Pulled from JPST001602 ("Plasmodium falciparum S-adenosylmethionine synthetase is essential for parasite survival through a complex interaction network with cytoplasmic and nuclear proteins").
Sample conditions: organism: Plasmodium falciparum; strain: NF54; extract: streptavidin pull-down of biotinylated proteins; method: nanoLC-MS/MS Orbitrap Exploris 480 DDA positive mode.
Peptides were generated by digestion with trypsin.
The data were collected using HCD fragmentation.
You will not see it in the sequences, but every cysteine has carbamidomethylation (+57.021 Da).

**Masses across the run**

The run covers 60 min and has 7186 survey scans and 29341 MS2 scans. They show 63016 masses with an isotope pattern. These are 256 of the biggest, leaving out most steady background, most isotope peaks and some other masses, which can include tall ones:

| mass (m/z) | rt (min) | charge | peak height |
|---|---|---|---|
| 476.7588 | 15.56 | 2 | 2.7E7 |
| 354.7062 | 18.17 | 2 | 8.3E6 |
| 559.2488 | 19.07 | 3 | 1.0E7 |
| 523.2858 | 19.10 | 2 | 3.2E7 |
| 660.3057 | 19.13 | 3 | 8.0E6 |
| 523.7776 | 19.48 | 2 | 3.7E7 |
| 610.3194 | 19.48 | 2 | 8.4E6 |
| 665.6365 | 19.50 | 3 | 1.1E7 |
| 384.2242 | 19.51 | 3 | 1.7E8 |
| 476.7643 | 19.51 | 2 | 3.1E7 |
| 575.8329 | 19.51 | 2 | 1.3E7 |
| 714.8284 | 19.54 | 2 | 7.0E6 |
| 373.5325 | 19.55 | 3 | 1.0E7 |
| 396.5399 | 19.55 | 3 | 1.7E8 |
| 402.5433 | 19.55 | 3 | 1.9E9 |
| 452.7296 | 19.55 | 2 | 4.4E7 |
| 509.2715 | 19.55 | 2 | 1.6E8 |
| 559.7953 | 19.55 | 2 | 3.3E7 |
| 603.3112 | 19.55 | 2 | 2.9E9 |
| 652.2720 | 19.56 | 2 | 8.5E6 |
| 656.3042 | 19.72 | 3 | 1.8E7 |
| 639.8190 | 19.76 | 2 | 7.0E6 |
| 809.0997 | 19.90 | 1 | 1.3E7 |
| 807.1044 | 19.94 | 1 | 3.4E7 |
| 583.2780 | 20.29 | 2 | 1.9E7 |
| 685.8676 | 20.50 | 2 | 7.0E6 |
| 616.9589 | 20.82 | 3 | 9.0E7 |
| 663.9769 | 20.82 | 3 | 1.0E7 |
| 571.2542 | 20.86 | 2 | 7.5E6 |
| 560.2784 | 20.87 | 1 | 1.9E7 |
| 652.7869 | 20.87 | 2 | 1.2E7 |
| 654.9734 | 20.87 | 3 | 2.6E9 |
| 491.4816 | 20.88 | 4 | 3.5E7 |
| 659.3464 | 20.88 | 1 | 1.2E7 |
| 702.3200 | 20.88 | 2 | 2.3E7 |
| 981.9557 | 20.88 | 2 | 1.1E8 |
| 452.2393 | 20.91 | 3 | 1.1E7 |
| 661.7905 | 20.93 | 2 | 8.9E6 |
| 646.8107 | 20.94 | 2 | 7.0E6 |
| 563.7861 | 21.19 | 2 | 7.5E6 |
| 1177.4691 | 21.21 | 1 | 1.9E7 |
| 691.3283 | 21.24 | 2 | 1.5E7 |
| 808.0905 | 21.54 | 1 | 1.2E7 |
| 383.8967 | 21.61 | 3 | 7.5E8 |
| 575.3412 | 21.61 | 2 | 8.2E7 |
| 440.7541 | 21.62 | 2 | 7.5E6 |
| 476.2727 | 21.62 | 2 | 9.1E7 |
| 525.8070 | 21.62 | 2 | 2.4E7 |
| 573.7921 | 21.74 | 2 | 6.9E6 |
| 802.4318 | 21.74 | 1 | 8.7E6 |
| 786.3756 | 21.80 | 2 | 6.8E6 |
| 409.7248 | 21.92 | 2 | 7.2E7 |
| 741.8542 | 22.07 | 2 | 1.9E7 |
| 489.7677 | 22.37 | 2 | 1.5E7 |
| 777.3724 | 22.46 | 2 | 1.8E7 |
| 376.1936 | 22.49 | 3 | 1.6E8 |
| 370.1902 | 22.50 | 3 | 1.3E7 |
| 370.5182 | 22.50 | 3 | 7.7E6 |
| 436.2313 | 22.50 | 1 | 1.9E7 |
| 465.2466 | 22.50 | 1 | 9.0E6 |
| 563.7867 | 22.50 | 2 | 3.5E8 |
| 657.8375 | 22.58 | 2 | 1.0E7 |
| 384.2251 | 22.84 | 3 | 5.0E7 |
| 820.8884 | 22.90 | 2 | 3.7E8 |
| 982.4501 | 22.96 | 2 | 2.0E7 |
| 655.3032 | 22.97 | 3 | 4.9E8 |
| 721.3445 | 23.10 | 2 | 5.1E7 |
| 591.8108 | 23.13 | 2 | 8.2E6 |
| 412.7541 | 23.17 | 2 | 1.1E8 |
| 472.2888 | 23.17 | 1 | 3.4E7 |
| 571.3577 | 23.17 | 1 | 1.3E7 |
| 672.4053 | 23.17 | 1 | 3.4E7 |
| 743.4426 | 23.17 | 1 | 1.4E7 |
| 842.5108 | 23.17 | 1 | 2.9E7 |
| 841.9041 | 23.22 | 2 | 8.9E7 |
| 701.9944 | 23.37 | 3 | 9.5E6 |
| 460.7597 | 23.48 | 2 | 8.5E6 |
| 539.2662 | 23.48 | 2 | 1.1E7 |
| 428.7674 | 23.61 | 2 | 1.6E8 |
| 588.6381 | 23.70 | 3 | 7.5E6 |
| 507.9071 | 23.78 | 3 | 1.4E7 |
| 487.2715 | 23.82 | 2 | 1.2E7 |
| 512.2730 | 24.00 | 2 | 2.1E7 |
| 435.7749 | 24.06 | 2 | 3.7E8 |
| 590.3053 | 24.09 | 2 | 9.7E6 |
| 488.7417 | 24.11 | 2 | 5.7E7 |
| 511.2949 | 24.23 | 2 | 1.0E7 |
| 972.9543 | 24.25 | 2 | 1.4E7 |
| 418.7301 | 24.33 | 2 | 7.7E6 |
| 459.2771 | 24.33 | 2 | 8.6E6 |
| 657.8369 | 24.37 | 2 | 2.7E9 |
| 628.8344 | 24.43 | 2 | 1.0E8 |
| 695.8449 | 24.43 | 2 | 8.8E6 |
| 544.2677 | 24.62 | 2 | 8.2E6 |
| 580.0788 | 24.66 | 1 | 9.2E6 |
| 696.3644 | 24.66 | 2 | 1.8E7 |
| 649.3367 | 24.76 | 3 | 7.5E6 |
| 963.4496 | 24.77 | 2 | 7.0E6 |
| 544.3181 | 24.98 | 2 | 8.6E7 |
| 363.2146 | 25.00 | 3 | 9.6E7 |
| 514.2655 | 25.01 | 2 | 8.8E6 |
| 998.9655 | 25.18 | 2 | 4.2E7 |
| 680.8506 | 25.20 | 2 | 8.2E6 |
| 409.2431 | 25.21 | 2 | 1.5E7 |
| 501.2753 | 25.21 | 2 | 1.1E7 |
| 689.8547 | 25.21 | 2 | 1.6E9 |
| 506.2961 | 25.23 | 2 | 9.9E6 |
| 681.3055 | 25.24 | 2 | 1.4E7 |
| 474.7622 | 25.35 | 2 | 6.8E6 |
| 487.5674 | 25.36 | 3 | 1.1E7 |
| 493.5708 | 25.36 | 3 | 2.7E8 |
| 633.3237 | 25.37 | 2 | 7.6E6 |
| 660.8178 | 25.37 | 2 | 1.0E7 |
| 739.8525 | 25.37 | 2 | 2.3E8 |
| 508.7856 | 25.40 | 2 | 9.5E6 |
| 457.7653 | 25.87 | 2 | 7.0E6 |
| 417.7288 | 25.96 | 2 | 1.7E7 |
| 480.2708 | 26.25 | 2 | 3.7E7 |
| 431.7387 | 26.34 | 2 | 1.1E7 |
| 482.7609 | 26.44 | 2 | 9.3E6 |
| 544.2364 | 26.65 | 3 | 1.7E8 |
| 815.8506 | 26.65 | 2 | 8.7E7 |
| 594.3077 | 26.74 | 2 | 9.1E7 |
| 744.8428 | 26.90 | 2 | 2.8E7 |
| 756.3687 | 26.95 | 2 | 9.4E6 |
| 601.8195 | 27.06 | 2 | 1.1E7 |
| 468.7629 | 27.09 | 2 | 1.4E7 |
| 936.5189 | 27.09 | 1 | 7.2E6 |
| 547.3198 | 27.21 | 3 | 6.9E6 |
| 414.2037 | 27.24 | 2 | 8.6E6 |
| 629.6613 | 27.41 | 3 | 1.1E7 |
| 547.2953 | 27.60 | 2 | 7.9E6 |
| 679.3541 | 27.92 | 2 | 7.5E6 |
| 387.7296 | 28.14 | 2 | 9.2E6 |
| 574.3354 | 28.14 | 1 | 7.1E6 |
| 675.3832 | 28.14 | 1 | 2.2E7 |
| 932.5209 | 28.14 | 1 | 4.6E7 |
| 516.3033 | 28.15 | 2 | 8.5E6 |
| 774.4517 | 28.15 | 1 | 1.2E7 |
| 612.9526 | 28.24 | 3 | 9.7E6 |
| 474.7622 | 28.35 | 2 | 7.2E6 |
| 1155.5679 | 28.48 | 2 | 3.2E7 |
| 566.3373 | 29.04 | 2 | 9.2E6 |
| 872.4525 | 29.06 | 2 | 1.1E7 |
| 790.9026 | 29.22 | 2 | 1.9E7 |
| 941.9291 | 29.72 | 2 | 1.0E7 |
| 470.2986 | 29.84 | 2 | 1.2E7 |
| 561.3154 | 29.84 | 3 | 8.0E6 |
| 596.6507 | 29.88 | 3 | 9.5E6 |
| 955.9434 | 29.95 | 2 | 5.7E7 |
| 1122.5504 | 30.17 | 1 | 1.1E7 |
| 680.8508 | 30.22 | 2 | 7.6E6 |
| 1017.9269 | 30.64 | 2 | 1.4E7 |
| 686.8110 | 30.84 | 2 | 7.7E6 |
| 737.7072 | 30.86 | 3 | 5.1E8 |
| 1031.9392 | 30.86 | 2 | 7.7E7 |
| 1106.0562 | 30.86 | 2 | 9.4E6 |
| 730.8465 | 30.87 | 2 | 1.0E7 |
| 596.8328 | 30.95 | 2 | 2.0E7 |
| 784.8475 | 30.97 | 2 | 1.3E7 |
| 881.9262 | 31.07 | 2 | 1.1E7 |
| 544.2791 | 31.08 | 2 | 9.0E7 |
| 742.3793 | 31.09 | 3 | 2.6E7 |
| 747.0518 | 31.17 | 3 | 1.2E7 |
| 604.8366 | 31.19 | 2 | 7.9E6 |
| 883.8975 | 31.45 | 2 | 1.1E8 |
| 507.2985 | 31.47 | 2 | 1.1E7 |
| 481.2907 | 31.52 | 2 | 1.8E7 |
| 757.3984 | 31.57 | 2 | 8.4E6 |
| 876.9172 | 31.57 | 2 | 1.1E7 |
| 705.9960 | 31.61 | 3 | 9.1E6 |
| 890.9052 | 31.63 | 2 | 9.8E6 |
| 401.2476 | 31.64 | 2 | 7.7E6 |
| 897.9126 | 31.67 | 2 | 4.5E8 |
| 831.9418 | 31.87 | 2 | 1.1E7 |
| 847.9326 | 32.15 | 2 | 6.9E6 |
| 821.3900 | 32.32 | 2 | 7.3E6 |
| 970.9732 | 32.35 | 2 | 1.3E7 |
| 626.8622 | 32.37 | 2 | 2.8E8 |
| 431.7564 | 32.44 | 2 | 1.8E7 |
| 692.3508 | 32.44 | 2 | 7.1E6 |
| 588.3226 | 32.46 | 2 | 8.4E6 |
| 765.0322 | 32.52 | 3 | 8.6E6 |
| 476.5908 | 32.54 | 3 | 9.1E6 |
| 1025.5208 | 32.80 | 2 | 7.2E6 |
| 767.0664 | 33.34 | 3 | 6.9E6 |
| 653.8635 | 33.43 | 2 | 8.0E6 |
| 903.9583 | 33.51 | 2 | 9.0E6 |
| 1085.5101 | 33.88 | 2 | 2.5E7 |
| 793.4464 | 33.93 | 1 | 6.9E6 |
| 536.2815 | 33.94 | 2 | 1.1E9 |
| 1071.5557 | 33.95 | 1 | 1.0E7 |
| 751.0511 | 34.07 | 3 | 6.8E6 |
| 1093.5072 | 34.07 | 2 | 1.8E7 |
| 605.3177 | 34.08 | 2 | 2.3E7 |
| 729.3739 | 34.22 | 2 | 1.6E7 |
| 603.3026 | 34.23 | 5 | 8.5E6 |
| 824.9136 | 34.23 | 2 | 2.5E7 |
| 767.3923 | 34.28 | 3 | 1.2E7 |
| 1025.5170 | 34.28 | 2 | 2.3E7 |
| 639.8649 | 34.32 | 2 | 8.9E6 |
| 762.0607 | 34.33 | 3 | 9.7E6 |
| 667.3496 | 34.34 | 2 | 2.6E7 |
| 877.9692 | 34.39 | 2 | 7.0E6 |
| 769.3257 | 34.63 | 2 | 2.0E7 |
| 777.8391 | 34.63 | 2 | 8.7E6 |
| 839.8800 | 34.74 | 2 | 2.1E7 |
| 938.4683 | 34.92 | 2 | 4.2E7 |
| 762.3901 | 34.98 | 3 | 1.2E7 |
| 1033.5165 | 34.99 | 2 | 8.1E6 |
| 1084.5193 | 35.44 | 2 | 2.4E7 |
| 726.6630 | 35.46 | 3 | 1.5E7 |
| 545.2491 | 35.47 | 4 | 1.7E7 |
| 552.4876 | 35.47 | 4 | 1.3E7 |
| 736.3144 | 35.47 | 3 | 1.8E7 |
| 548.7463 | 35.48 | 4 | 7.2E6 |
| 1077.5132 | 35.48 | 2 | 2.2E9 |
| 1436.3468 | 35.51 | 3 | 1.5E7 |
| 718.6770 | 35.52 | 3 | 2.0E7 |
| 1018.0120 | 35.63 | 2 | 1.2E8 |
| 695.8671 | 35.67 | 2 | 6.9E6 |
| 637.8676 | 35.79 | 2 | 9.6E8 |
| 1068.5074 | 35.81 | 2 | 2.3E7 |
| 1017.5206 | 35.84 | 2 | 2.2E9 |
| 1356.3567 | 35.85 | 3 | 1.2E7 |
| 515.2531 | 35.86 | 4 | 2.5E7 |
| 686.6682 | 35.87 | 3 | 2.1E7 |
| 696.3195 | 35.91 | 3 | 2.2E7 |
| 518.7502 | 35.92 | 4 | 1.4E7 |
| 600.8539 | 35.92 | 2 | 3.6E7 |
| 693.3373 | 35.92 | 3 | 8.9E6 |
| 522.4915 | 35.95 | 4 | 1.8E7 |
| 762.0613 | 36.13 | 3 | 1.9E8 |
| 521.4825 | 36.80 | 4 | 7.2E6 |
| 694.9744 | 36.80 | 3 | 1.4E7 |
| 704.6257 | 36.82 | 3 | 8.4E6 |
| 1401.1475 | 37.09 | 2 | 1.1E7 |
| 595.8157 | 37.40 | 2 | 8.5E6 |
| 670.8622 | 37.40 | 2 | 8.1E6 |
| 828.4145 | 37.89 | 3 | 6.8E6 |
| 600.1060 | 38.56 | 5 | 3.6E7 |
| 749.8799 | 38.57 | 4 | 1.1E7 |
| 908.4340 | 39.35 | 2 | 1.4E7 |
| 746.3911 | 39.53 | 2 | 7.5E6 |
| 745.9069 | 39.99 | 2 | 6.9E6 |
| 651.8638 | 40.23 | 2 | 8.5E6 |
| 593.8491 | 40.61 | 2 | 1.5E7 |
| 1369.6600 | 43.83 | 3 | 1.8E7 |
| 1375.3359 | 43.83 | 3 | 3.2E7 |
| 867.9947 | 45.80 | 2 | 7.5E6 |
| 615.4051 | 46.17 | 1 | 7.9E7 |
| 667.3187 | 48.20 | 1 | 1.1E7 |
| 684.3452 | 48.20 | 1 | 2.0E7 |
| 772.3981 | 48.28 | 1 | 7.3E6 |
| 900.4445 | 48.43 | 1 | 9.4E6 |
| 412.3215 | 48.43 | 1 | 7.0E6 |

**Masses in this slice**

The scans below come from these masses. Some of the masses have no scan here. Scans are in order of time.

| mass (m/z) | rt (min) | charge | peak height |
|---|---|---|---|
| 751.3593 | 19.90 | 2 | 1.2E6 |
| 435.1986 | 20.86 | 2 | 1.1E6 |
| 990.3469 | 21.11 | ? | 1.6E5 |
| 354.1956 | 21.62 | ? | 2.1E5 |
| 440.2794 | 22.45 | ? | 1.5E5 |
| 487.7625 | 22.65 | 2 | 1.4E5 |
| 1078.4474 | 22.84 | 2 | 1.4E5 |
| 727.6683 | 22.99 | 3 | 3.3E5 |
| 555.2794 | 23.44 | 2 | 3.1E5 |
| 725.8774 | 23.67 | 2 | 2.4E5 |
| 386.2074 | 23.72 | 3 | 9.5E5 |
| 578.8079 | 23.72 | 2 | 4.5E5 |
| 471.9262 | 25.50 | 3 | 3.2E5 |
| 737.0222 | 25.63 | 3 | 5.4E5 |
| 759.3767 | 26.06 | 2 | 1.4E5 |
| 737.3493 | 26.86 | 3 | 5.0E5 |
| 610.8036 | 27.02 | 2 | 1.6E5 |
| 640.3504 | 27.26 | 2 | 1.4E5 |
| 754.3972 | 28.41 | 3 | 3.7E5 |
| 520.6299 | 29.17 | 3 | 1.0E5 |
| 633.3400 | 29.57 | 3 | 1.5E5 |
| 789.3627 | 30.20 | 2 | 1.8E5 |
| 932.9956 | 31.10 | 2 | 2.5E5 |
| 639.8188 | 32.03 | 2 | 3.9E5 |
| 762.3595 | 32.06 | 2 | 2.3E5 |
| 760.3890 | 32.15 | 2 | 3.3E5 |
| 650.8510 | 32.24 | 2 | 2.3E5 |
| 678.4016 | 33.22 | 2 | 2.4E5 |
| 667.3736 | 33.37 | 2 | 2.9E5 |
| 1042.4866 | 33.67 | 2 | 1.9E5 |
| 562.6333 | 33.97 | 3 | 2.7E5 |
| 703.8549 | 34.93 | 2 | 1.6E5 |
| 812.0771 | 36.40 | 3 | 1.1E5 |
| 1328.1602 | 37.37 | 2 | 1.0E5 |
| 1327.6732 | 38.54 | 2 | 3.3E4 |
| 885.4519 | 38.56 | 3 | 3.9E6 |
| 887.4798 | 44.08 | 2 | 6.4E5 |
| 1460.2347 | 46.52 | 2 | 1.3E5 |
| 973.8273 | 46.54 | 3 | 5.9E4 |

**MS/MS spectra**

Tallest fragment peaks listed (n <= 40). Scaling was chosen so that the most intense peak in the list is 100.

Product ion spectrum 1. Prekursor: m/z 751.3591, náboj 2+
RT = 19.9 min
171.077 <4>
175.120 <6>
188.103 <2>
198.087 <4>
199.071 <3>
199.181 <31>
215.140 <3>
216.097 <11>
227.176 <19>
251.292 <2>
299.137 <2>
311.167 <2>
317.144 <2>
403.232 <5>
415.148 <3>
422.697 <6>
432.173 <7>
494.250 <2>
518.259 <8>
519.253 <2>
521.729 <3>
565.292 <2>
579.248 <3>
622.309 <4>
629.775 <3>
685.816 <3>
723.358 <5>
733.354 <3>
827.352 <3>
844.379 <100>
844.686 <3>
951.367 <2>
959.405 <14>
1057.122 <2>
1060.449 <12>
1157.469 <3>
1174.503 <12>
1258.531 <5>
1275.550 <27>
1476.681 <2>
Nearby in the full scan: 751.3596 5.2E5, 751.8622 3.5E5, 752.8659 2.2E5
Fragment matches: 175.12 = y1; 188.10 = TN-CO internal; 198.09 = TN-H2O internal; 199.18 = a2; 215.14 = LT internal; 216.10 = TN internal; 227.18 = b2; 299.14 = TNT-H2O internal; 317.14 = TNT internal; 403.23 = y3; 422.70 = y7²⁺; 432.17 = TNTD internal; 518.26 = y4; 521.73 = y9-H2O²⁺; 579.25 = y10-NH3²⁺; 685.82 = y12-H2O²⁺; 827.35 = y7-NH3; 844.38 = y7; 959.41 = y8; 1060.45 = y9; 1157.47 = y10-NH3; 1174.50 = y10; 1258.53 = y11-NH3; 1275.55 = y11
Candidates:
  ILTNTDPNDDVER: confident, 99%

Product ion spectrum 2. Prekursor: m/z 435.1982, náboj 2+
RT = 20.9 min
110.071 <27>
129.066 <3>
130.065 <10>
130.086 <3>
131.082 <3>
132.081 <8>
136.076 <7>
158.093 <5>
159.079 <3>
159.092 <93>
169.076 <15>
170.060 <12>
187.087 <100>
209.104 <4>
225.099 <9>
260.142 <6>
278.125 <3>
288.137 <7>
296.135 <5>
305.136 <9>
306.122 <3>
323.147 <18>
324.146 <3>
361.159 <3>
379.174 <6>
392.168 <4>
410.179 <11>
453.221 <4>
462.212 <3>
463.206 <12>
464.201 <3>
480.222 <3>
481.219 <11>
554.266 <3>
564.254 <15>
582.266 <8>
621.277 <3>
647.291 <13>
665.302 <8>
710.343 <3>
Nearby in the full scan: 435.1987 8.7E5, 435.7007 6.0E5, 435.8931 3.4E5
Fragment matches: none
Candidates: unidentified

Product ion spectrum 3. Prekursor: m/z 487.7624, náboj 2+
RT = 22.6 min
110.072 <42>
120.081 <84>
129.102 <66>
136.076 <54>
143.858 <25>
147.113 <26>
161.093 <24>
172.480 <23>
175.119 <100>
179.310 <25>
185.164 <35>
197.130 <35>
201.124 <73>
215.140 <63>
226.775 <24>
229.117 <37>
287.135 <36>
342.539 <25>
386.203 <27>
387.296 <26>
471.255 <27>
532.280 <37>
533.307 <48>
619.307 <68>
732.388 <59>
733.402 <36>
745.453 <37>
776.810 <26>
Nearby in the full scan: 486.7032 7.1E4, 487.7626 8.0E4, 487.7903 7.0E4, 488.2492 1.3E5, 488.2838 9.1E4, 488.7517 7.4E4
Fragment matches: none
Candidates: no peptide assigned

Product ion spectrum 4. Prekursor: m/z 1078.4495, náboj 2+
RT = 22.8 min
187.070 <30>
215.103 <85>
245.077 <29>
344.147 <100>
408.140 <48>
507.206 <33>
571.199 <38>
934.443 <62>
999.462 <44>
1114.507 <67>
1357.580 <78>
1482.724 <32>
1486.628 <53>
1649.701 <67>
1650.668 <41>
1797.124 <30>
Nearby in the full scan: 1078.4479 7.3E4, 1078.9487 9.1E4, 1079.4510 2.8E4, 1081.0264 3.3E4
Fragment matches: 215.10 = b2; 245.08 = DE internal; 344.15 = b3; 408.14 = DEY internal; 507.21 = b4; 999.46 = y9; 1114.51 = y10; 1357.58 = y12; 1486.63 = y13; 1649.70 = y14
Candidates:
  VDEYYEDQDGDTYDSTIK: probable, 90%

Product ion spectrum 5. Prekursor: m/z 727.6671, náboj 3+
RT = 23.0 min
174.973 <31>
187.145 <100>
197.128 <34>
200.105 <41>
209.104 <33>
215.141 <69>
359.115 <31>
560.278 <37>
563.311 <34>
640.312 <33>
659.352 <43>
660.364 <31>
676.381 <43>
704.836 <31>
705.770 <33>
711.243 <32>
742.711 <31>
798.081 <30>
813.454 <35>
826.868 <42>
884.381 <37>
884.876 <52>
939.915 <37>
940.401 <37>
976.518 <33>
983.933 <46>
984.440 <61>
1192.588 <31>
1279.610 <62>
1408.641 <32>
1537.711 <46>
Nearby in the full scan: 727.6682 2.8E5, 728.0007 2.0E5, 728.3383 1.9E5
Fragment matches: 187.15 = a2; 197.13 = b2-H2O; 200.11 = AQ internal; 215.14 = b2; 563.31 = y5; 640.31 = y11²⁺; 659.35 = y6-NH3; 676.38 = y6; 704.84 = y12²⁺; 813.45 = y7; 826.87 = y14²⁺; 884.38 = y15²⁺; 884.88 = y15²⁺+i; 939.92 = y16-NH3²⁺; 976.52 = y8; 983.93 = y17²⁺; 984.44 = y17²⁺+i; 1192.59 = y10; 1279.61 = y11; 1408.64 = y12; 1537.71 = y13
Candidates:
  ITAQDDEESSEYHLSESIK: confident, 99%

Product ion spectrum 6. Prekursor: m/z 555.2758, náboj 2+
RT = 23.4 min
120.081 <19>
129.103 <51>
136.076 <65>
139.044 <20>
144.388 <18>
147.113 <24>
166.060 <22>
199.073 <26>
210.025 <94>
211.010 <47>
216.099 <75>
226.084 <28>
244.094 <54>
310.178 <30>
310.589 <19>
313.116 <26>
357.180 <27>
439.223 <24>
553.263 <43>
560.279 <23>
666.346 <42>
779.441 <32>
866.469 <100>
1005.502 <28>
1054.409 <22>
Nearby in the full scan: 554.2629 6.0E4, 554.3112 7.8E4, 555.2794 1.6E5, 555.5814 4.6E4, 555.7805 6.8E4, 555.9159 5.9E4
Fragment matches: 129.10 = y1-H2O; 136.08 = imm. Y; 147.11 = y1; 216.10 = a2; 226.08 = b2-H2O; 244.09 = b2; 310.18 = y2; 313.12 = b3-H2O; 357.18 = LNE internal; 439.22 = y3; 553.26 = y4; 666.35 = y5; 779.44 = y6; 866.47 = y7
Candidates:
  NESILNEYK: probable, 90%

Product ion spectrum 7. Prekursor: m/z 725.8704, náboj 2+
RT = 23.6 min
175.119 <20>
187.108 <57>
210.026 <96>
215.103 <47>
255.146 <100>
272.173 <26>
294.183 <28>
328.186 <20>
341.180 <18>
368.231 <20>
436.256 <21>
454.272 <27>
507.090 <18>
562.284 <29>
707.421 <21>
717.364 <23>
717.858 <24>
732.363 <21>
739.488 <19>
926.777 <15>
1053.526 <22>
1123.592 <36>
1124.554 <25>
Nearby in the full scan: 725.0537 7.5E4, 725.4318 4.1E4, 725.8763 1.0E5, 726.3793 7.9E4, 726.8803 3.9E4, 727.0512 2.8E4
Fragment matches: none
Candidates: not identified

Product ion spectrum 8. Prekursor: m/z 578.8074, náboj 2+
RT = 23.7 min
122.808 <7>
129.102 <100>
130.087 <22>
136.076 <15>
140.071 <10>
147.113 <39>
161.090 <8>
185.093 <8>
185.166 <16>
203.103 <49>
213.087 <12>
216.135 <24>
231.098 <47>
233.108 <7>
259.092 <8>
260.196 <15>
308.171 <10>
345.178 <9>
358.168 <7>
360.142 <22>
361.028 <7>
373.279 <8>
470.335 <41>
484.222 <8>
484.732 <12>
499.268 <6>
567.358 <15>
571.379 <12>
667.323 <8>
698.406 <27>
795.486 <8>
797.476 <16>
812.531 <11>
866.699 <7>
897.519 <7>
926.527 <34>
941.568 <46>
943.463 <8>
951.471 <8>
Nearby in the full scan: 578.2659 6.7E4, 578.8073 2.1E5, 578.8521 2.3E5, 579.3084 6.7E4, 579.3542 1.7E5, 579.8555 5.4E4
Fragment matches: 129.10 = y1-H2O; 130.09 = y1-NH3; 147.11 = y1; 203.10 = a2; 213.09 = b2-H2O; 231.10 = b2; 259.09 = EE internal; 260.20 = y2; 308.17 = GHI internal; 360.14 = b3; 373.28 = y3; 567.36 = y5; 698.41 = y6; 797.48 = y7; 926.53 = y8
Candidates:
  TEEVMGHILK: confident, 99%

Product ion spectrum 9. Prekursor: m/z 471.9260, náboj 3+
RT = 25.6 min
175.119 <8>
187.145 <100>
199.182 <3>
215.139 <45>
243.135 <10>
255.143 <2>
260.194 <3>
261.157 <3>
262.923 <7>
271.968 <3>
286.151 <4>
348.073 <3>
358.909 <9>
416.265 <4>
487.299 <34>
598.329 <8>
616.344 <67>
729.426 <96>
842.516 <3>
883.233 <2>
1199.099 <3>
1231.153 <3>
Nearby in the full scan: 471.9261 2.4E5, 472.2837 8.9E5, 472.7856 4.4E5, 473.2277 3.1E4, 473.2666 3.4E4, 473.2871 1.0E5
Fragment matches: 175.12 = y1; 215.14 = a2; 243.14 = b2; 598.33 = y5-H2O; 616.34 = y5; 729.43 = y6
Candidates:
  IEELEALLQEAR: probable, 90%

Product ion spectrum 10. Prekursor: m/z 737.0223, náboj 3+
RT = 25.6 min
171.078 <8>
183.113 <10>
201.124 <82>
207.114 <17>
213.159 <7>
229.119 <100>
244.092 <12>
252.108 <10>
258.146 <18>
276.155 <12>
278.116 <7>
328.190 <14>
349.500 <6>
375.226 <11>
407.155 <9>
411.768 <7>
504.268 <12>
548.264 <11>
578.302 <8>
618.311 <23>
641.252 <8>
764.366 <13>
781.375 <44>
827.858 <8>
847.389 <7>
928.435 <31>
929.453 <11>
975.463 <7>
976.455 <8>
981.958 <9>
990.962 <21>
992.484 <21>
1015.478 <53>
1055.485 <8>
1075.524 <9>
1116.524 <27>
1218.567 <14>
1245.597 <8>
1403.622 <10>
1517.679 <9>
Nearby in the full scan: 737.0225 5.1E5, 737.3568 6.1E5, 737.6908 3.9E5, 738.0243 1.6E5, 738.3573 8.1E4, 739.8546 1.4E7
Fragment matches: 201.12 = a2; 213.16 = VL internal; 229.12 = b2; 244.09 = NE internal; 252.11 = NH internal; 258.15 = y2-H2O; 276.16 = y2; 278.12 = YN internal; 328.19 = b3; 375.23 = y3; 407.16 = YNE internal; 504.27 = y4; 618.31 = y5; 781.38 = y6; 928.44 = y7; 975.46 = b9-NH3; 981.96 = y17-H2O²⁺; 990.96 = y17²⁺; 992.48 = b9; 1015.48 = y8; 1055.49 = y18²⁺; 1075.52 = b10-H2O; 1116.52 = y9; 1403.62 = y12; 1517.68 = y13
Candidates:
  VEVLNHNGETTSFYNEVEK: confident, 99%

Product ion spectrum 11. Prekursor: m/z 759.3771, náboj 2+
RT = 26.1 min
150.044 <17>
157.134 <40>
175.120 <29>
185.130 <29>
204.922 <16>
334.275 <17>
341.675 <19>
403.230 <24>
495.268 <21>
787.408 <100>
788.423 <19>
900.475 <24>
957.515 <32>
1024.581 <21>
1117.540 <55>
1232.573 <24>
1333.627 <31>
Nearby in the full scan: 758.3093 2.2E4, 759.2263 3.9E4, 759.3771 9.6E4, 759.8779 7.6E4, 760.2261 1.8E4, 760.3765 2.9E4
Fragment matches: 157.13 = a2; 175.12 = y1; 185.13 = b2; 403.23 = y3; 787.41 = y7; 900.48 = y8; 957.52 = y9; 1117.54 = y10; 1232.57 = y11; 1333.63 = y12
Candidates:
  ALTDCGLGNNVIDR: confident, 99%

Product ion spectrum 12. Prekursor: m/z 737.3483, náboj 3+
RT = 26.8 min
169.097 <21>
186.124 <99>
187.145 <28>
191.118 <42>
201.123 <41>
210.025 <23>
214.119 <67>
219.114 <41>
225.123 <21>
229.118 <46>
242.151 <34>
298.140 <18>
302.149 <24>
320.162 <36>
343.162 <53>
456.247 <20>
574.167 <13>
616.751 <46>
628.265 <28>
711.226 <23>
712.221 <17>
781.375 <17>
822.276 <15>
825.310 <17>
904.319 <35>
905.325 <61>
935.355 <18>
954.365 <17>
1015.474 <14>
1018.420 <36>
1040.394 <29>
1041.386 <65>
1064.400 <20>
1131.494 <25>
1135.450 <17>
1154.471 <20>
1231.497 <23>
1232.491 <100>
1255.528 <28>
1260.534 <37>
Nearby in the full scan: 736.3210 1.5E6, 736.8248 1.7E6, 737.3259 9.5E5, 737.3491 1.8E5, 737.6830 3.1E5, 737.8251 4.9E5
Fragment matches: 201.12 = a2; 229.12 = b2; 781.38 = y6; 1015.47 = y8
Candidates:
  VEVLNHN[Deamidated]GETTSFYNEVEK: possible, 45%
  VEVLN[Deamidated]HNGETTSFYNEVEK: unlikely, 10%
The site of the modification is ambiguous.

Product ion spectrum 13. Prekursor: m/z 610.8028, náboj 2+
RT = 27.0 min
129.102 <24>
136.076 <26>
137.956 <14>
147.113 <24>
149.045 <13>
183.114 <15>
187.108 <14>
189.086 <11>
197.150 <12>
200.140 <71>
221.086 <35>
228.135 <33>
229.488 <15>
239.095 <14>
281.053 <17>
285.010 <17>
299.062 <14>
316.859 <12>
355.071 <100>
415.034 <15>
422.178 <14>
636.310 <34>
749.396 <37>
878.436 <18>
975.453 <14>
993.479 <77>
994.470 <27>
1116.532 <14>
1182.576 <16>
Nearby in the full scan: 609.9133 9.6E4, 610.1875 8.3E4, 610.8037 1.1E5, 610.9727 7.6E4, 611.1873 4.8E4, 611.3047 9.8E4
Fragment matches: 200.14 = a2; 228.14 = b2; 422.18 = y3; 636.31 = y5; 749.40 = y6; 878.44 = y7; 975.45 = y8-H2O; 993.48 = y8
Candidates:
  NLDELTLCSR: confident, 99%

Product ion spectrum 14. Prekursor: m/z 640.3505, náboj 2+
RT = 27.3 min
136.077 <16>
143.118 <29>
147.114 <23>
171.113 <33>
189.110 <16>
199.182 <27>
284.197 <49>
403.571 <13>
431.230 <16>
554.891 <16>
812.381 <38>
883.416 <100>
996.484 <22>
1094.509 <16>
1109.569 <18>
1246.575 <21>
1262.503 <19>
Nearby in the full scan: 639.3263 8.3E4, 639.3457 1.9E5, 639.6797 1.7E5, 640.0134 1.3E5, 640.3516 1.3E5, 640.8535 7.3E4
Fragment matches: 136.08 = imm. Y; 143.12 = a2; 147.11 = y1; 171.11 = b2; 284.20 = b3; 812.38 = y7; 883.42 = y8
Candidates:
  GILIATYEQGSK: probable, 90%

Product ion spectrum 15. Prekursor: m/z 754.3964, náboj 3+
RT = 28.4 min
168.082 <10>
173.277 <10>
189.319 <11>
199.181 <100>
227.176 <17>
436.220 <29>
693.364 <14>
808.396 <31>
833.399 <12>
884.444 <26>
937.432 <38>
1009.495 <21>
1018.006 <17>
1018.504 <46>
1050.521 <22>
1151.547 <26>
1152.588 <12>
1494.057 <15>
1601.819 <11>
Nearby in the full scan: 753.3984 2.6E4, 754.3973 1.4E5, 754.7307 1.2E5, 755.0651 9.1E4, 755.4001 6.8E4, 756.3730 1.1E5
Fragment matches: 199.18 = a2; 227.18 = b2; 436.22 = y4; 693.36 = y7; 808.40 = y8; 937.43 = y9; 1009.50 = y19-NH3²⁺; 1018.01 = y19²⁺; 1050.52 = y10; 1151.55 = y11
Candidates:
  IIPDKTNNTLTIEDSGIGMTK: probable, 90%

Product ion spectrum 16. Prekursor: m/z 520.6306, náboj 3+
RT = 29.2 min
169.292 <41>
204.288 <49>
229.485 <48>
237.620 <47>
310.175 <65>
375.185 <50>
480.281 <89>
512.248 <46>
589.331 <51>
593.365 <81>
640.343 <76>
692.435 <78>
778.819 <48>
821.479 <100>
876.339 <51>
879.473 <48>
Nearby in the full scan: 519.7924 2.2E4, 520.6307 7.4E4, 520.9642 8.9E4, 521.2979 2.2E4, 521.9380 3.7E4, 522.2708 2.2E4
Fragment matches: 310.18 = y2; 480.28 = y4; 593.37 = y5; 692.44 = y6; 821.48 = y7
Candidates:
  VKPGEEVEVLGIYK: probable, 90%

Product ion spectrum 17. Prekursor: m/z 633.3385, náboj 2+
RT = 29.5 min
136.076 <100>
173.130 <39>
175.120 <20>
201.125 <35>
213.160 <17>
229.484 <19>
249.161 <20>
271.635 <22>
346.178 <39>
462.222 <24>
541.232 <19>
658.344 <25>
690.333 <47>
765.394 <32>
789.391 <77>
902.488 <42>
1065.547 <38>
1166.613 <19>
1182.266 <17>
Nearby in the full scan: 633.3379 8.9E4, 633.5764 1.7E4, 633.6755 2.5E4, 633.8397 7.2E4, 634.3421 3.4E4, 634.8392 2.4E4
Fragment matches: 136.08 = imm. Y; 173.13 = a2; 201.13 = b2; 213.16 = LV internal; 346.18 = b3-H2O; 462.22 = y4; 690.33 = y6; 902.49 = y8; 1065.55 = y9; 1166.61 = y10
Candidates:
  VTYLVLDEADK: confident, 99%

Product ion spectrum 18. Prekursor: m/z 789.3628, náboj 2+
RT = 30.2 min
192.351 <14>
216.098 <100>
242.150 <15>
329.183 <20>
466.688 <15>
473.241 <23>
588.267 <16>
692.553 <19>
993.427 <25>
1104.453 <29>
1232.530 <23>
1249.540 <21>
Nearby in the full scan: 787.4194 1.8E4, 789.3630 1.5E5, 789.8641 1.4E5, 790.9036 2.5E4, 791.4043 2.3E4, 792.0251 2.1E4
Fragment matches: 216.10 = b2; 242.15 = LQ internal; 329.18 = b3; 473.24 = y3; 588.27 = y4; 993.43 = y7; 1104.45 = y8-NH3; 1249.54 = y9
Candidates:
  TNLQQEFEDYYK: probable, 90%

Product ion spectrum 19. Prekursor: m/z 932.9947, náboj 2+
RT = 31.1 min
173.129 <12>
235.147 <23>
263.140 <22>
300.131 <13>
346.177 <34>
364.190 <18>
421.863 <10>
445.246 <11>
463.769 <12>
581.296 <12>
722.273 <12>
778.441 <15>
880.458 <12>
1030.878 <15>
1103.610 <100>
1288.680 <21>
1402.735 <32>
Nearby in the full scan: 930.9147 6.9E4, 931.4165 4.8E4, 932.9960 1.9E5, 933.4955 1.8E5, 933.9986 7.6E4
Fragment matches: 235.15 = a2; 263.14 = b2; 300.13 = NGQ internal; 346.18 = b3-H2O; 364.19 = b3; 445.25 = b4-H2O; 778.44 = y6; 1103.61 = y9; 1288.68 = y11; 1402.74 = y12
Candidates:
  VYTVNGQPDIIQQVYK: probable, 90%

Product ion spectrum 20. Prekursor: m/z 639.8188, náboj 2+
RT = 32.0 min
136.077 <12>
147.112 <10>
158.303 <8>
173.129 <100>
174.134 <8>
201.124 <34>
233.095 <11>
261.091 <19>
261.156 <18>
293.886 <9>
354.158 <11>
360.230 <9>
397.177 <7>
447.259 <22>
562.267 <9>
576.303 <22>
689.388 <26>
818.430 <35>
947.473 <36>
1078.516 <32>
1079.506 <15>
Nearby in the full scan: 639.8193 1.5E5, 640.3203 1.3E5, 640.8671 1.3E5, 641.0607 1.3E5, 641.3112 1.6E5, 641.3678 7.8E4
Fragment matches: 147.11 = y1; 173.13 = a2; 174.13 = a2+i; 201.12 = b2; 233.10 = ME-CO internal; 261.09 = ME internal; 261.16 = y3; 360.23 = y4; 447.26 = y5; 576.30 = y6; 689.39 = y7; 818.43 = y8; 947.47 = y9; 1078.52 = y10
Candidates:
  SLMEEIESVGGK: confident, 99%

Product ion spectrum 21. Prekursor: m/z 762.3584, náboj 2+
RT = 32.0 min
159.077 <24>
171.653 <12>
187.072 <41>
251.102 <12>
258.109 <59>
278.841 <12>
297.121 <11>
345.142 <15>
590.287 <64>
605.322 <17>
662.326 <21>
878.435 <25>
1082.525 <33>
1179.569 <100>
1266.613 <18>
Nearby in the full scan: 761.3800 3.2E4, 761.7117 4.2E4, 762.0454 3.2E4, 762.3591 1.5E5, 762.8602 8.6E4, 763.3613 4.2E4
Fragment matches: 159.08 = a2; 187.07 = b2; 258.11 = b3; 345.14 = b4; 590.29 = y10²⁺; 605.32 = y5; 878.44 = y7; 1082.53 = y9; 1179.57 = y10; 1266.61 = y11
Candidates:
  DAASPGFCLSELEK: probable, 90%

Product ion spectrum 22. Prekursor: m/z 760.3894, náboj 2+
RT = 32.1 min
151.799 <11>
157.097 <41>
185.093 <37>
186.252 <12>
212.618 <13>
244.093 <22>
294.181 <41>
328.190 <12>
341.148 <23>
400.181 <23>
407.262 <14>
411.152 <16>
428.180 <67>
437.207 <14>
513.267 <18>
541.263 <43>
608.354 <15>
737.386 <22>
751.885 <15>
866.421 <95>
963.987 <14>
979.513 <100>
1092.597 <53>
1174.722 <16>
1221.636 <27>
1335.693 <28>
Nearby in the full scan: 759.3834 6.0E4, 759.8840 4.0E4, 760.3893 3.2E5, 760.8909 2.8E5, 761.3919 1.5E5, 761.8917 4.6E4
Fragment matches: 157.10 = a2; 185.09 = b2; 244.09 = NE internal; 294.18 = y2; 341.15 = PNE internal; 400.18 = a4; 407.26 = y3; 411.15 = b4-NH3; 428.18 = b4; 513.27 = a5; 541.26 = b5; 737.39 = y6; 751.89 = precursor-NH3²⁺; 866.42 = y7; 979.51 = y8; 1092.60 = y9; 1221.64 = y10; 1335.69 = y11
Candidates:
  SPNELIEENSIFK: confident, 99%

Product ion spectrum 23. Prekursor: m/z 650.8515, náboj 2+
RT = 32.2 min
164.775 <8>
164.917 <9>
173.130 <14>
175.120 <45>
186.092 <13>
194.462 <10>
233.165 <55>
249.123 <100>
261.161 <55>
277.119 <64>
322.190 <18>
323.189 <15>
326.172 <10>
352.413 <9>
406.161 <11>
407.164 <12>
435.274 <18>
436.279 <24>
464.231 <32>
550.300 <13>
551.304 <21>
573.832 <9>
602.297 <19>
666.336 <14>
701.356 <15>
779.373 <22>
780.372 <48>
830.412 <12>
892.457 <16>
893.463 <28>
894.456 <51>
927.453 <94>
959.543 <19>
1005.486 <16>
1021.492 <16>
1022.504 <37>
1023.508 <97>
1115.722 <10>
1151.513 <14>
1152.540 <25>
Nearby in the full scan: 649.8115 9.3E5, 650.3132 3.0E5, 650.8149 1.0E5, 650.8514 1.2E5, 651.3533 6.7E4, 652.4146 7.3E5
Fragment matches: 175.12 = y1; 233.17 = a2; 261.16 = b2; 326.17 = PEV internal; 464.23 = y8²⁺; 602.30 = y5; 701.36 = y6; 830.41 = y7; 927.45 = y8; 1023.51 = y9-NH3
Candidates:
  FLLPEVQSPDR: confident, 99%

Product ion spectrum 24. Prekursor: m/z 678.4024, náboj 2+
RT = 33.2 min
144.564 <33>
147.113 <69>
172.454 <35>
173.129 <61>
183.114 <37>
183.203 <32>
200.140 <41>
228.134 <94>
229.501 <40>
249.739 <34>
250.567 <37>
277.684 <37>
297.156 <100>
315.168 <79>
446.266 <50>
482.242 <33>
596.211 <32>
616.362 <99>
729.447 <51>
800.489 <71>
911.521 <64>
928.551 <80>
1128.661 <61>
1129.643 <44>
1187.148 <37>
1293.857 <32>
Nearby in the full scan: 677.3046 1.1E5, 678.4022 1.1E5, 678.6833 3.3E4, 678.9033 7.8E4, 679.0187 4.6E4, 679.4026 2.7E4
Fragment matches: 147.11 = y1; 200.14 = a2; 228.13 = b2; 297.16 = b3-H2O; 315.17 = b3; 446.27 = y4; 616.36 = y6; 729.45 = y7; 800.49 = y8; 911.52 = y9-NH3; 928.55 = y9; 1128.66 = y11
Candidates:
  INSLQALGIEAVK: confident, 99%

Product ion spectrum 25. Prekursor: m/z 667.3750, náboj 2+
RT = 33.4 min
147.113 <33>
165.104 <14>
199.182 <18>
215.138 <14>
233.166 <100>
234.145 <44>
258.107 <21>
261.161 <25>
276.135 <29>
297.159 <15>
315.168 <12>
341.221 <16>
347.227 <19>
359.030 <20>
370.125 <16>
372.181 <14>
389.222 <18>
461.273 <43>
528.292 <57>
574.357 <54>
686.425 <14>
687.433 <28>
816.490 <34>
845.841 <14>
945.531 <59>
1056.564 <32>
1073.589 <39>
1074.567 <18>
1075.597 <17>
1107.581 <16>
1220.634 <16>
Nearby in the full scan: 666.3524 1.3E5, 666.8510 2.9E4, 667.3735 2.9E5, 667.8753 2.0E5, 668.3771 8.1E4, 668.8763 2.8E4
Fragment matches: 147.11 = y1; 233.17 = a2; 234.15 = y2; 261.16 = b2; 276.14 = FQ internal; 297.16 = NIS-H2O internal; 315.17 = NIS internal; 341.22 = ILN internal; 347.23 = y3; 389.22 = b3; 461.27 = y4; 528.29 = y9-H2O²⁺; 574.36 = y5; 687.43 = y6; 816.49 = y7; 945.53 = y8; 1056.56 = y9-NH3; 1073.59 = y9; 1220.63 = y10
Candidates:
  LFQEEILNISK: confident, 99%

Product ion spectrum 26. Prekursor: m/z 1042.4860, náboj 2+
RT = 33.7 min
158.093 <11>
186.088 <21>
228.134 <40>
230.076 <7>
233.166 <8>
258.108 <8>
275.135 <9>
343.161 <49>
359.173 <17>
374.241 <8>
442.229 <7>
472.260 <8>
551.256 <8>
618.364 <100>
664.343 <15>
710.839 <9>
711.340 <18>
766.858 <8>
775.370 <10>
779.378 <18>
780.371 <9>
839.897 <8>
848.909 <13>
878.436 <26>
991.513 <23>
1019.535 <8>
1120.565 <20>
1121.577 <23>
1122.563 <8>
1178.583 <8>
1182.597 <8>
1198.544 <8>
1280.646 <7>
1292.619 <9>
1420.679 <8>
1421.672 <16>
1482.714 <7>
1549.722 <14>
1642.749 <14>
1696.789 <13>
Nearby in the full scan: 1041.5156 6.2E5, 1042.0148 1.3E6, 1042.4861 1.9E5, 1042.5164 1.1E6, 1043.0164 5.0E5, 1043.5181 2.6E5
Fragment matches: 228.13 = b2; 343.16 = b3; 359.17 = PFN internal; 374.24 = y3; 442.23 = b4; 618.36 = y5; 1019.54 = y8; 1182.60 = y9; 1482.71 = y12; 1642.75 = y13
Candidates:
  LNDVCANDYCQIPFNLK: confident, 99%

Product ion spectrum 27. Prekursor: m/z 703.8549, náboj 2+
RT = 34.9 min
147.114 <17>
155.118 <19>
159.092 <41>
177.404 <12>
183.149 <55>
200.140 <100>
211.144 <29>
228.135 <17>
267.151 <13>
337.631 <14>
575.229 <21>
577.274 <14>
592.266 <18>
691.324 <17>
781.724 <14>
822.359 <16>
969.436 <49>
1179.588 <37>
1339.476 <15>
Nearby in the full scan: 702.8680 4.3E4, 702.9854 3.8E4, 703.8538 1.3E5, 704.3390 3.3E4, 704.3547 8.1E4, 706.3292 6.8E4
Fragment matches: 147.11 = y1; 183.15 = IP-CO internal; 200.14 = a2; 211.14 = IP internal; 228.14 = b2; 575.23 = y5-NH3; 592.27 = y5; 691.32 = y6; 822.36 = y7; 969.44 = y8; 1179.59 = y10
Candidates:
  NIPLFMVQN[Deamidated]DSK: probable, 95%

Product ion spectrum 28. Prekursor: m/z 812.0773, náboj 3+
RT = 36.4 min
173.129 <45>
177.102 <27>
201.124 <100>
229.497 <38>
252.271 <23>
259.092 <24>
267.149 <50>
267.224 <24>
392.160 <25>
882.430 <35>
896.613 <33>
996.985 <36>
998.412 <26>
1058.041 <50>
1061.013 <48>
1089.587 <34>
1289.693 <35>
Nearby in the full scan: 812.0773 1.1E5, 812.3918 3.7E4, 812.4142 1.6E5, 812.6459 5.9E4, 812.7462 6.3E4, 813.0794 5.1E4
Fragment matches: 173.13 = a2; 201.12 = b2; 259.09 = EE internal; 882.43 = y16²⁺; 1061.01 = y19²⁺; 1089.59 = y10; 1289.69 = y12
Candidates:
  SLIEEVEDTETVAEKEEGSVIK: possible, 60%

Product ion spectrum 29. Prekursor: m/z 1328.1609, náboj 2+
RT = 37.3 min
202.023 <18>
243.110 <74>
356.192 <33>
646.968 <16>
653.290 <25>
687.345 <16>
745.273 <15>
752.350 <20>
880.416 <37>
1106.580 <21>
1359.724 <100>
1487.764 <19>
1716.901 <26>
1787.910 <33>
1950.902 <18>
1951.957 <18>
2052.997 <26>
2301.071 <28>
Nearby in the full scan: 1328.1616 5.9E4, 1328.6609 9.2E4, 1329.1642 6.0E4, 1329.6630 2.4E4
Fragment matches: 243.11 = b2; 356.19 = b3; 653.29 = y5; 687.35 = b6-H2O; 752.35 = y6; 880.42 = y7; 1106.58 = y9; 1359.72 = y12; 1487.76 = y13; 1787.91 = y16
Candidates:
  NQIFTTYADNQPGVLIQVYEGER: probable, 90%

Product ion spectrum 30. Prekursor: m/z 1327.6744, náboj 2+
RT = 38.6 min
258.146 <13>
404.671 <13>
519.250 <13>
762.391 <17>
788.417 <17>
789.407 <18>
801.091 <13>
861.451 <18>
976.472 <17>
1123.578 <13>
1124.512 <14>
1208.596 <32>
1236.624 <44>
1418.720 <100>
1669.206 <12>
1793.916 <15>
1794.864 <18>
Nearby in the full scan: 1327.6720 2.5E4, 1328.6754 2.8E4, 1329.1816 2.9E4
Fragment matches: 258.15 = y2-H2O; 519.25 = b5; 762.39 = b7; 788.42 = y7; 861.45 = b8; 976.47 = b9; 1208.60 = y11; 1236.62 = b11; 1418.72 = y13; 1793.92 = y16
Candidates:
  VGYQADKVDFIPISGFEGDNLIEK: probable, 90%

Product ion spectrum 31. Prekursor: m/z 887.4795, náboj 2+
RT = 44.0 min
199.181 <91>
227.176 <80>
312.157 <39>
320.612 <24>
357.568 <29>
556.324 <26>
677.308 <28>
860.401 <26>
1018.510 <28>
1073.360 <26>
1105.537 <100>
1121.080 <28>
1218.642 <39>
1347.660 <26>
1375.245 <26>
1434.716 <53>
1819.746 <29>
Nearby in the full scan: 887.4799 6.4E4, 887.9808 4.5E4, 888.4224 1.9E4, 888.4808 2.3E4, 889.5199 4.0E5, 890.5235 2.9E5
Fragment matches: 199.18 = a2; 227.18 = b2; 556.32 = b5; 677.31 = y6; 1018.51 = y9; 1105.54 = y10; 1218.64 = y11; 1347.66 = y12; 1434.72 = y13
Candidates:
  ILLSEISDILNEASEK: probable, 90%

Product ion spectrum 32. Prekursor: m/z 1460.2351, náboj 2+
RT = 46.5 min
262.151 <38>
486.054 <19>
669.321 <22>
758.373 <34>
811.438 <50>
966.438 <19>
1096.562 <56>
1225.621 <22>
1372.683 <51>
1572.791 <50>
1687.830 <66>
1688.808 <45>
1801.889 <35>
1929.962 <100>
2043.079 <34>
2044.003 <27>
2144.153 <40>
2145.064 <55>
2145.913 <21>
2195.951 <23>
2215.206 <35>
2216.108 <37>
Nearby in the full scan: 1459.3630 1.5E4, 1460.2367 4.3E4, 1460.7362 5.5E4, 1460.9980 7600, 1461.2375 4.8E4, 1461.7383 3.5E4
Fragment matches: 262.15 = y2; 758.37 = b8-H2O; 811.44 = y7; 1096.56 = y10; 1225.62 = y11; 1372.68 = y12; 1572.79 = y14; 1687.83 = y15; 1929.96 = y17; 2043.08 = y18
Candidates:
  TLSSSTQATIEIDSLFEGIDYSVTVSR: probable, 90%

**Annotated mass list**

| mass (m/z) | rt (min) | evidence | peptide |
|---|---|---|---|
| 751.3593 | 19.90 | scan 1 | ILTNTDPNDDVER |
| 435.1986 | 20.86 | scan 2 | unknown |
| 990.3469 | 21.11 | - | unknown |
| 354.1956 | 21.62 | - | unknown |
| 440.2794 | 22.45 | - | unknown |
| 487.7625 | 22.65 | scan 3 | unknown |
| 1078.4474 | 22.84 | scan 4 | VDEYYEDQDGDTYDSTIK |
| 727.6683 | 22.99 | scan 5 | ITAQDDEESSEYHLSESIK |
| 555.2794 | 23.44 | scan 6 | NESILNEYK |
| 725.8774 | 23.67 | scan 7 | unknown |
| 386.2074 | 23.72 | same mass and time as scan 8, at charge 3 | TEEVMGHILK |
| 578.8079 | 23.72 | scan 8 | TEEVMGHILK |
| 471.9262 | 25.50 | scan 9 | IEELEALLQEAR |
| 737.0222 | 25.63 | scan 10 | VEVLNHNGETTSFYNEVEK |
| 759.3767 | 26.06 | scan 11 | ALTDCGLGNNVIDR |
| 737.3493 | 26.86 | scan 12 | VEVLNHN[Deamidated]GETTSFYNEVEK (only a guess) |
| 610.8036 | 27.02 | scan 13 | NLDELTLCSR |
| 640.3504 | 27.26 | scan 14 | GILIATYEQGSK |
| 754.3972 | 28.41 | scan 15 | IIPDKTNNTLTIEDSGIGMTK |
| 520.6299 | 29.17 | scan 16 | VKPGEEVEVLGIYK |
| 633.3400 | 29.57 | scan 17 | VTYLVLDEADK |
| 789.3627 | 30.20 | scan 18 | TNLQQEFEDYYK |
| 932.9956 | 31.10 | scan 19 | VYTVNGQPDIIQQVYK |
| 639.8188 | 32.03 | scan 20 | SLMEEIESVGGK |
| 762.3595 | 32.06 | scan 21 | DAASPGFCLSELEK |
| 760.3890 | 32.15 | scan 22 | SPNELIEENSIFK |
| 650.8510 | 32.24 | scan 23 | FLLPEVQSPDR |
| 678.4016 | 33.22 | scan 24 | INSLQALGIEAVK |
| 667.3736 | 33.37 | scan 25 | LFQEEILNISK |
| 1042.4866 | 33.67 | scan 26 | LNDVCANDYCQIPFNLK |
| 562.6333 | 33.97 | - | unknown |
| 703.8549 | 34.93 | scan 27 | NIPLFMVQN[Deamidated]DSK |
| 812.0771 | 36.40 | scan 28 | SLIEEVEDTETVAEKEEGSVIK (uncertain) |
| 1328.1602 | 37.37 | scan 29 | NQIFTTYADNQPGVLIQVYEGER |
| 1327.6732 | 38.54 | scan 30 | VGYQADKVDFIPISGFEGDNLIEK |
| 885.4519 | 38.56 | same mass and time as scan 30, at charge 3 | VGYQADKVDFIPISGFEGDNLIEK |
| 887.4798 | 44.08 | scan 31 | ILLSEISDILNEASEK |
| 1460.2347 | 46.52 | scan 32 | TLSSSTQATIEIDSLFEGIDYSVTVSR |
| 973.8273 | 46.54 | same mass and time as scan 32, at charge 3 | TLSSSTQATIEIDSLFEGIDYSVTVSR |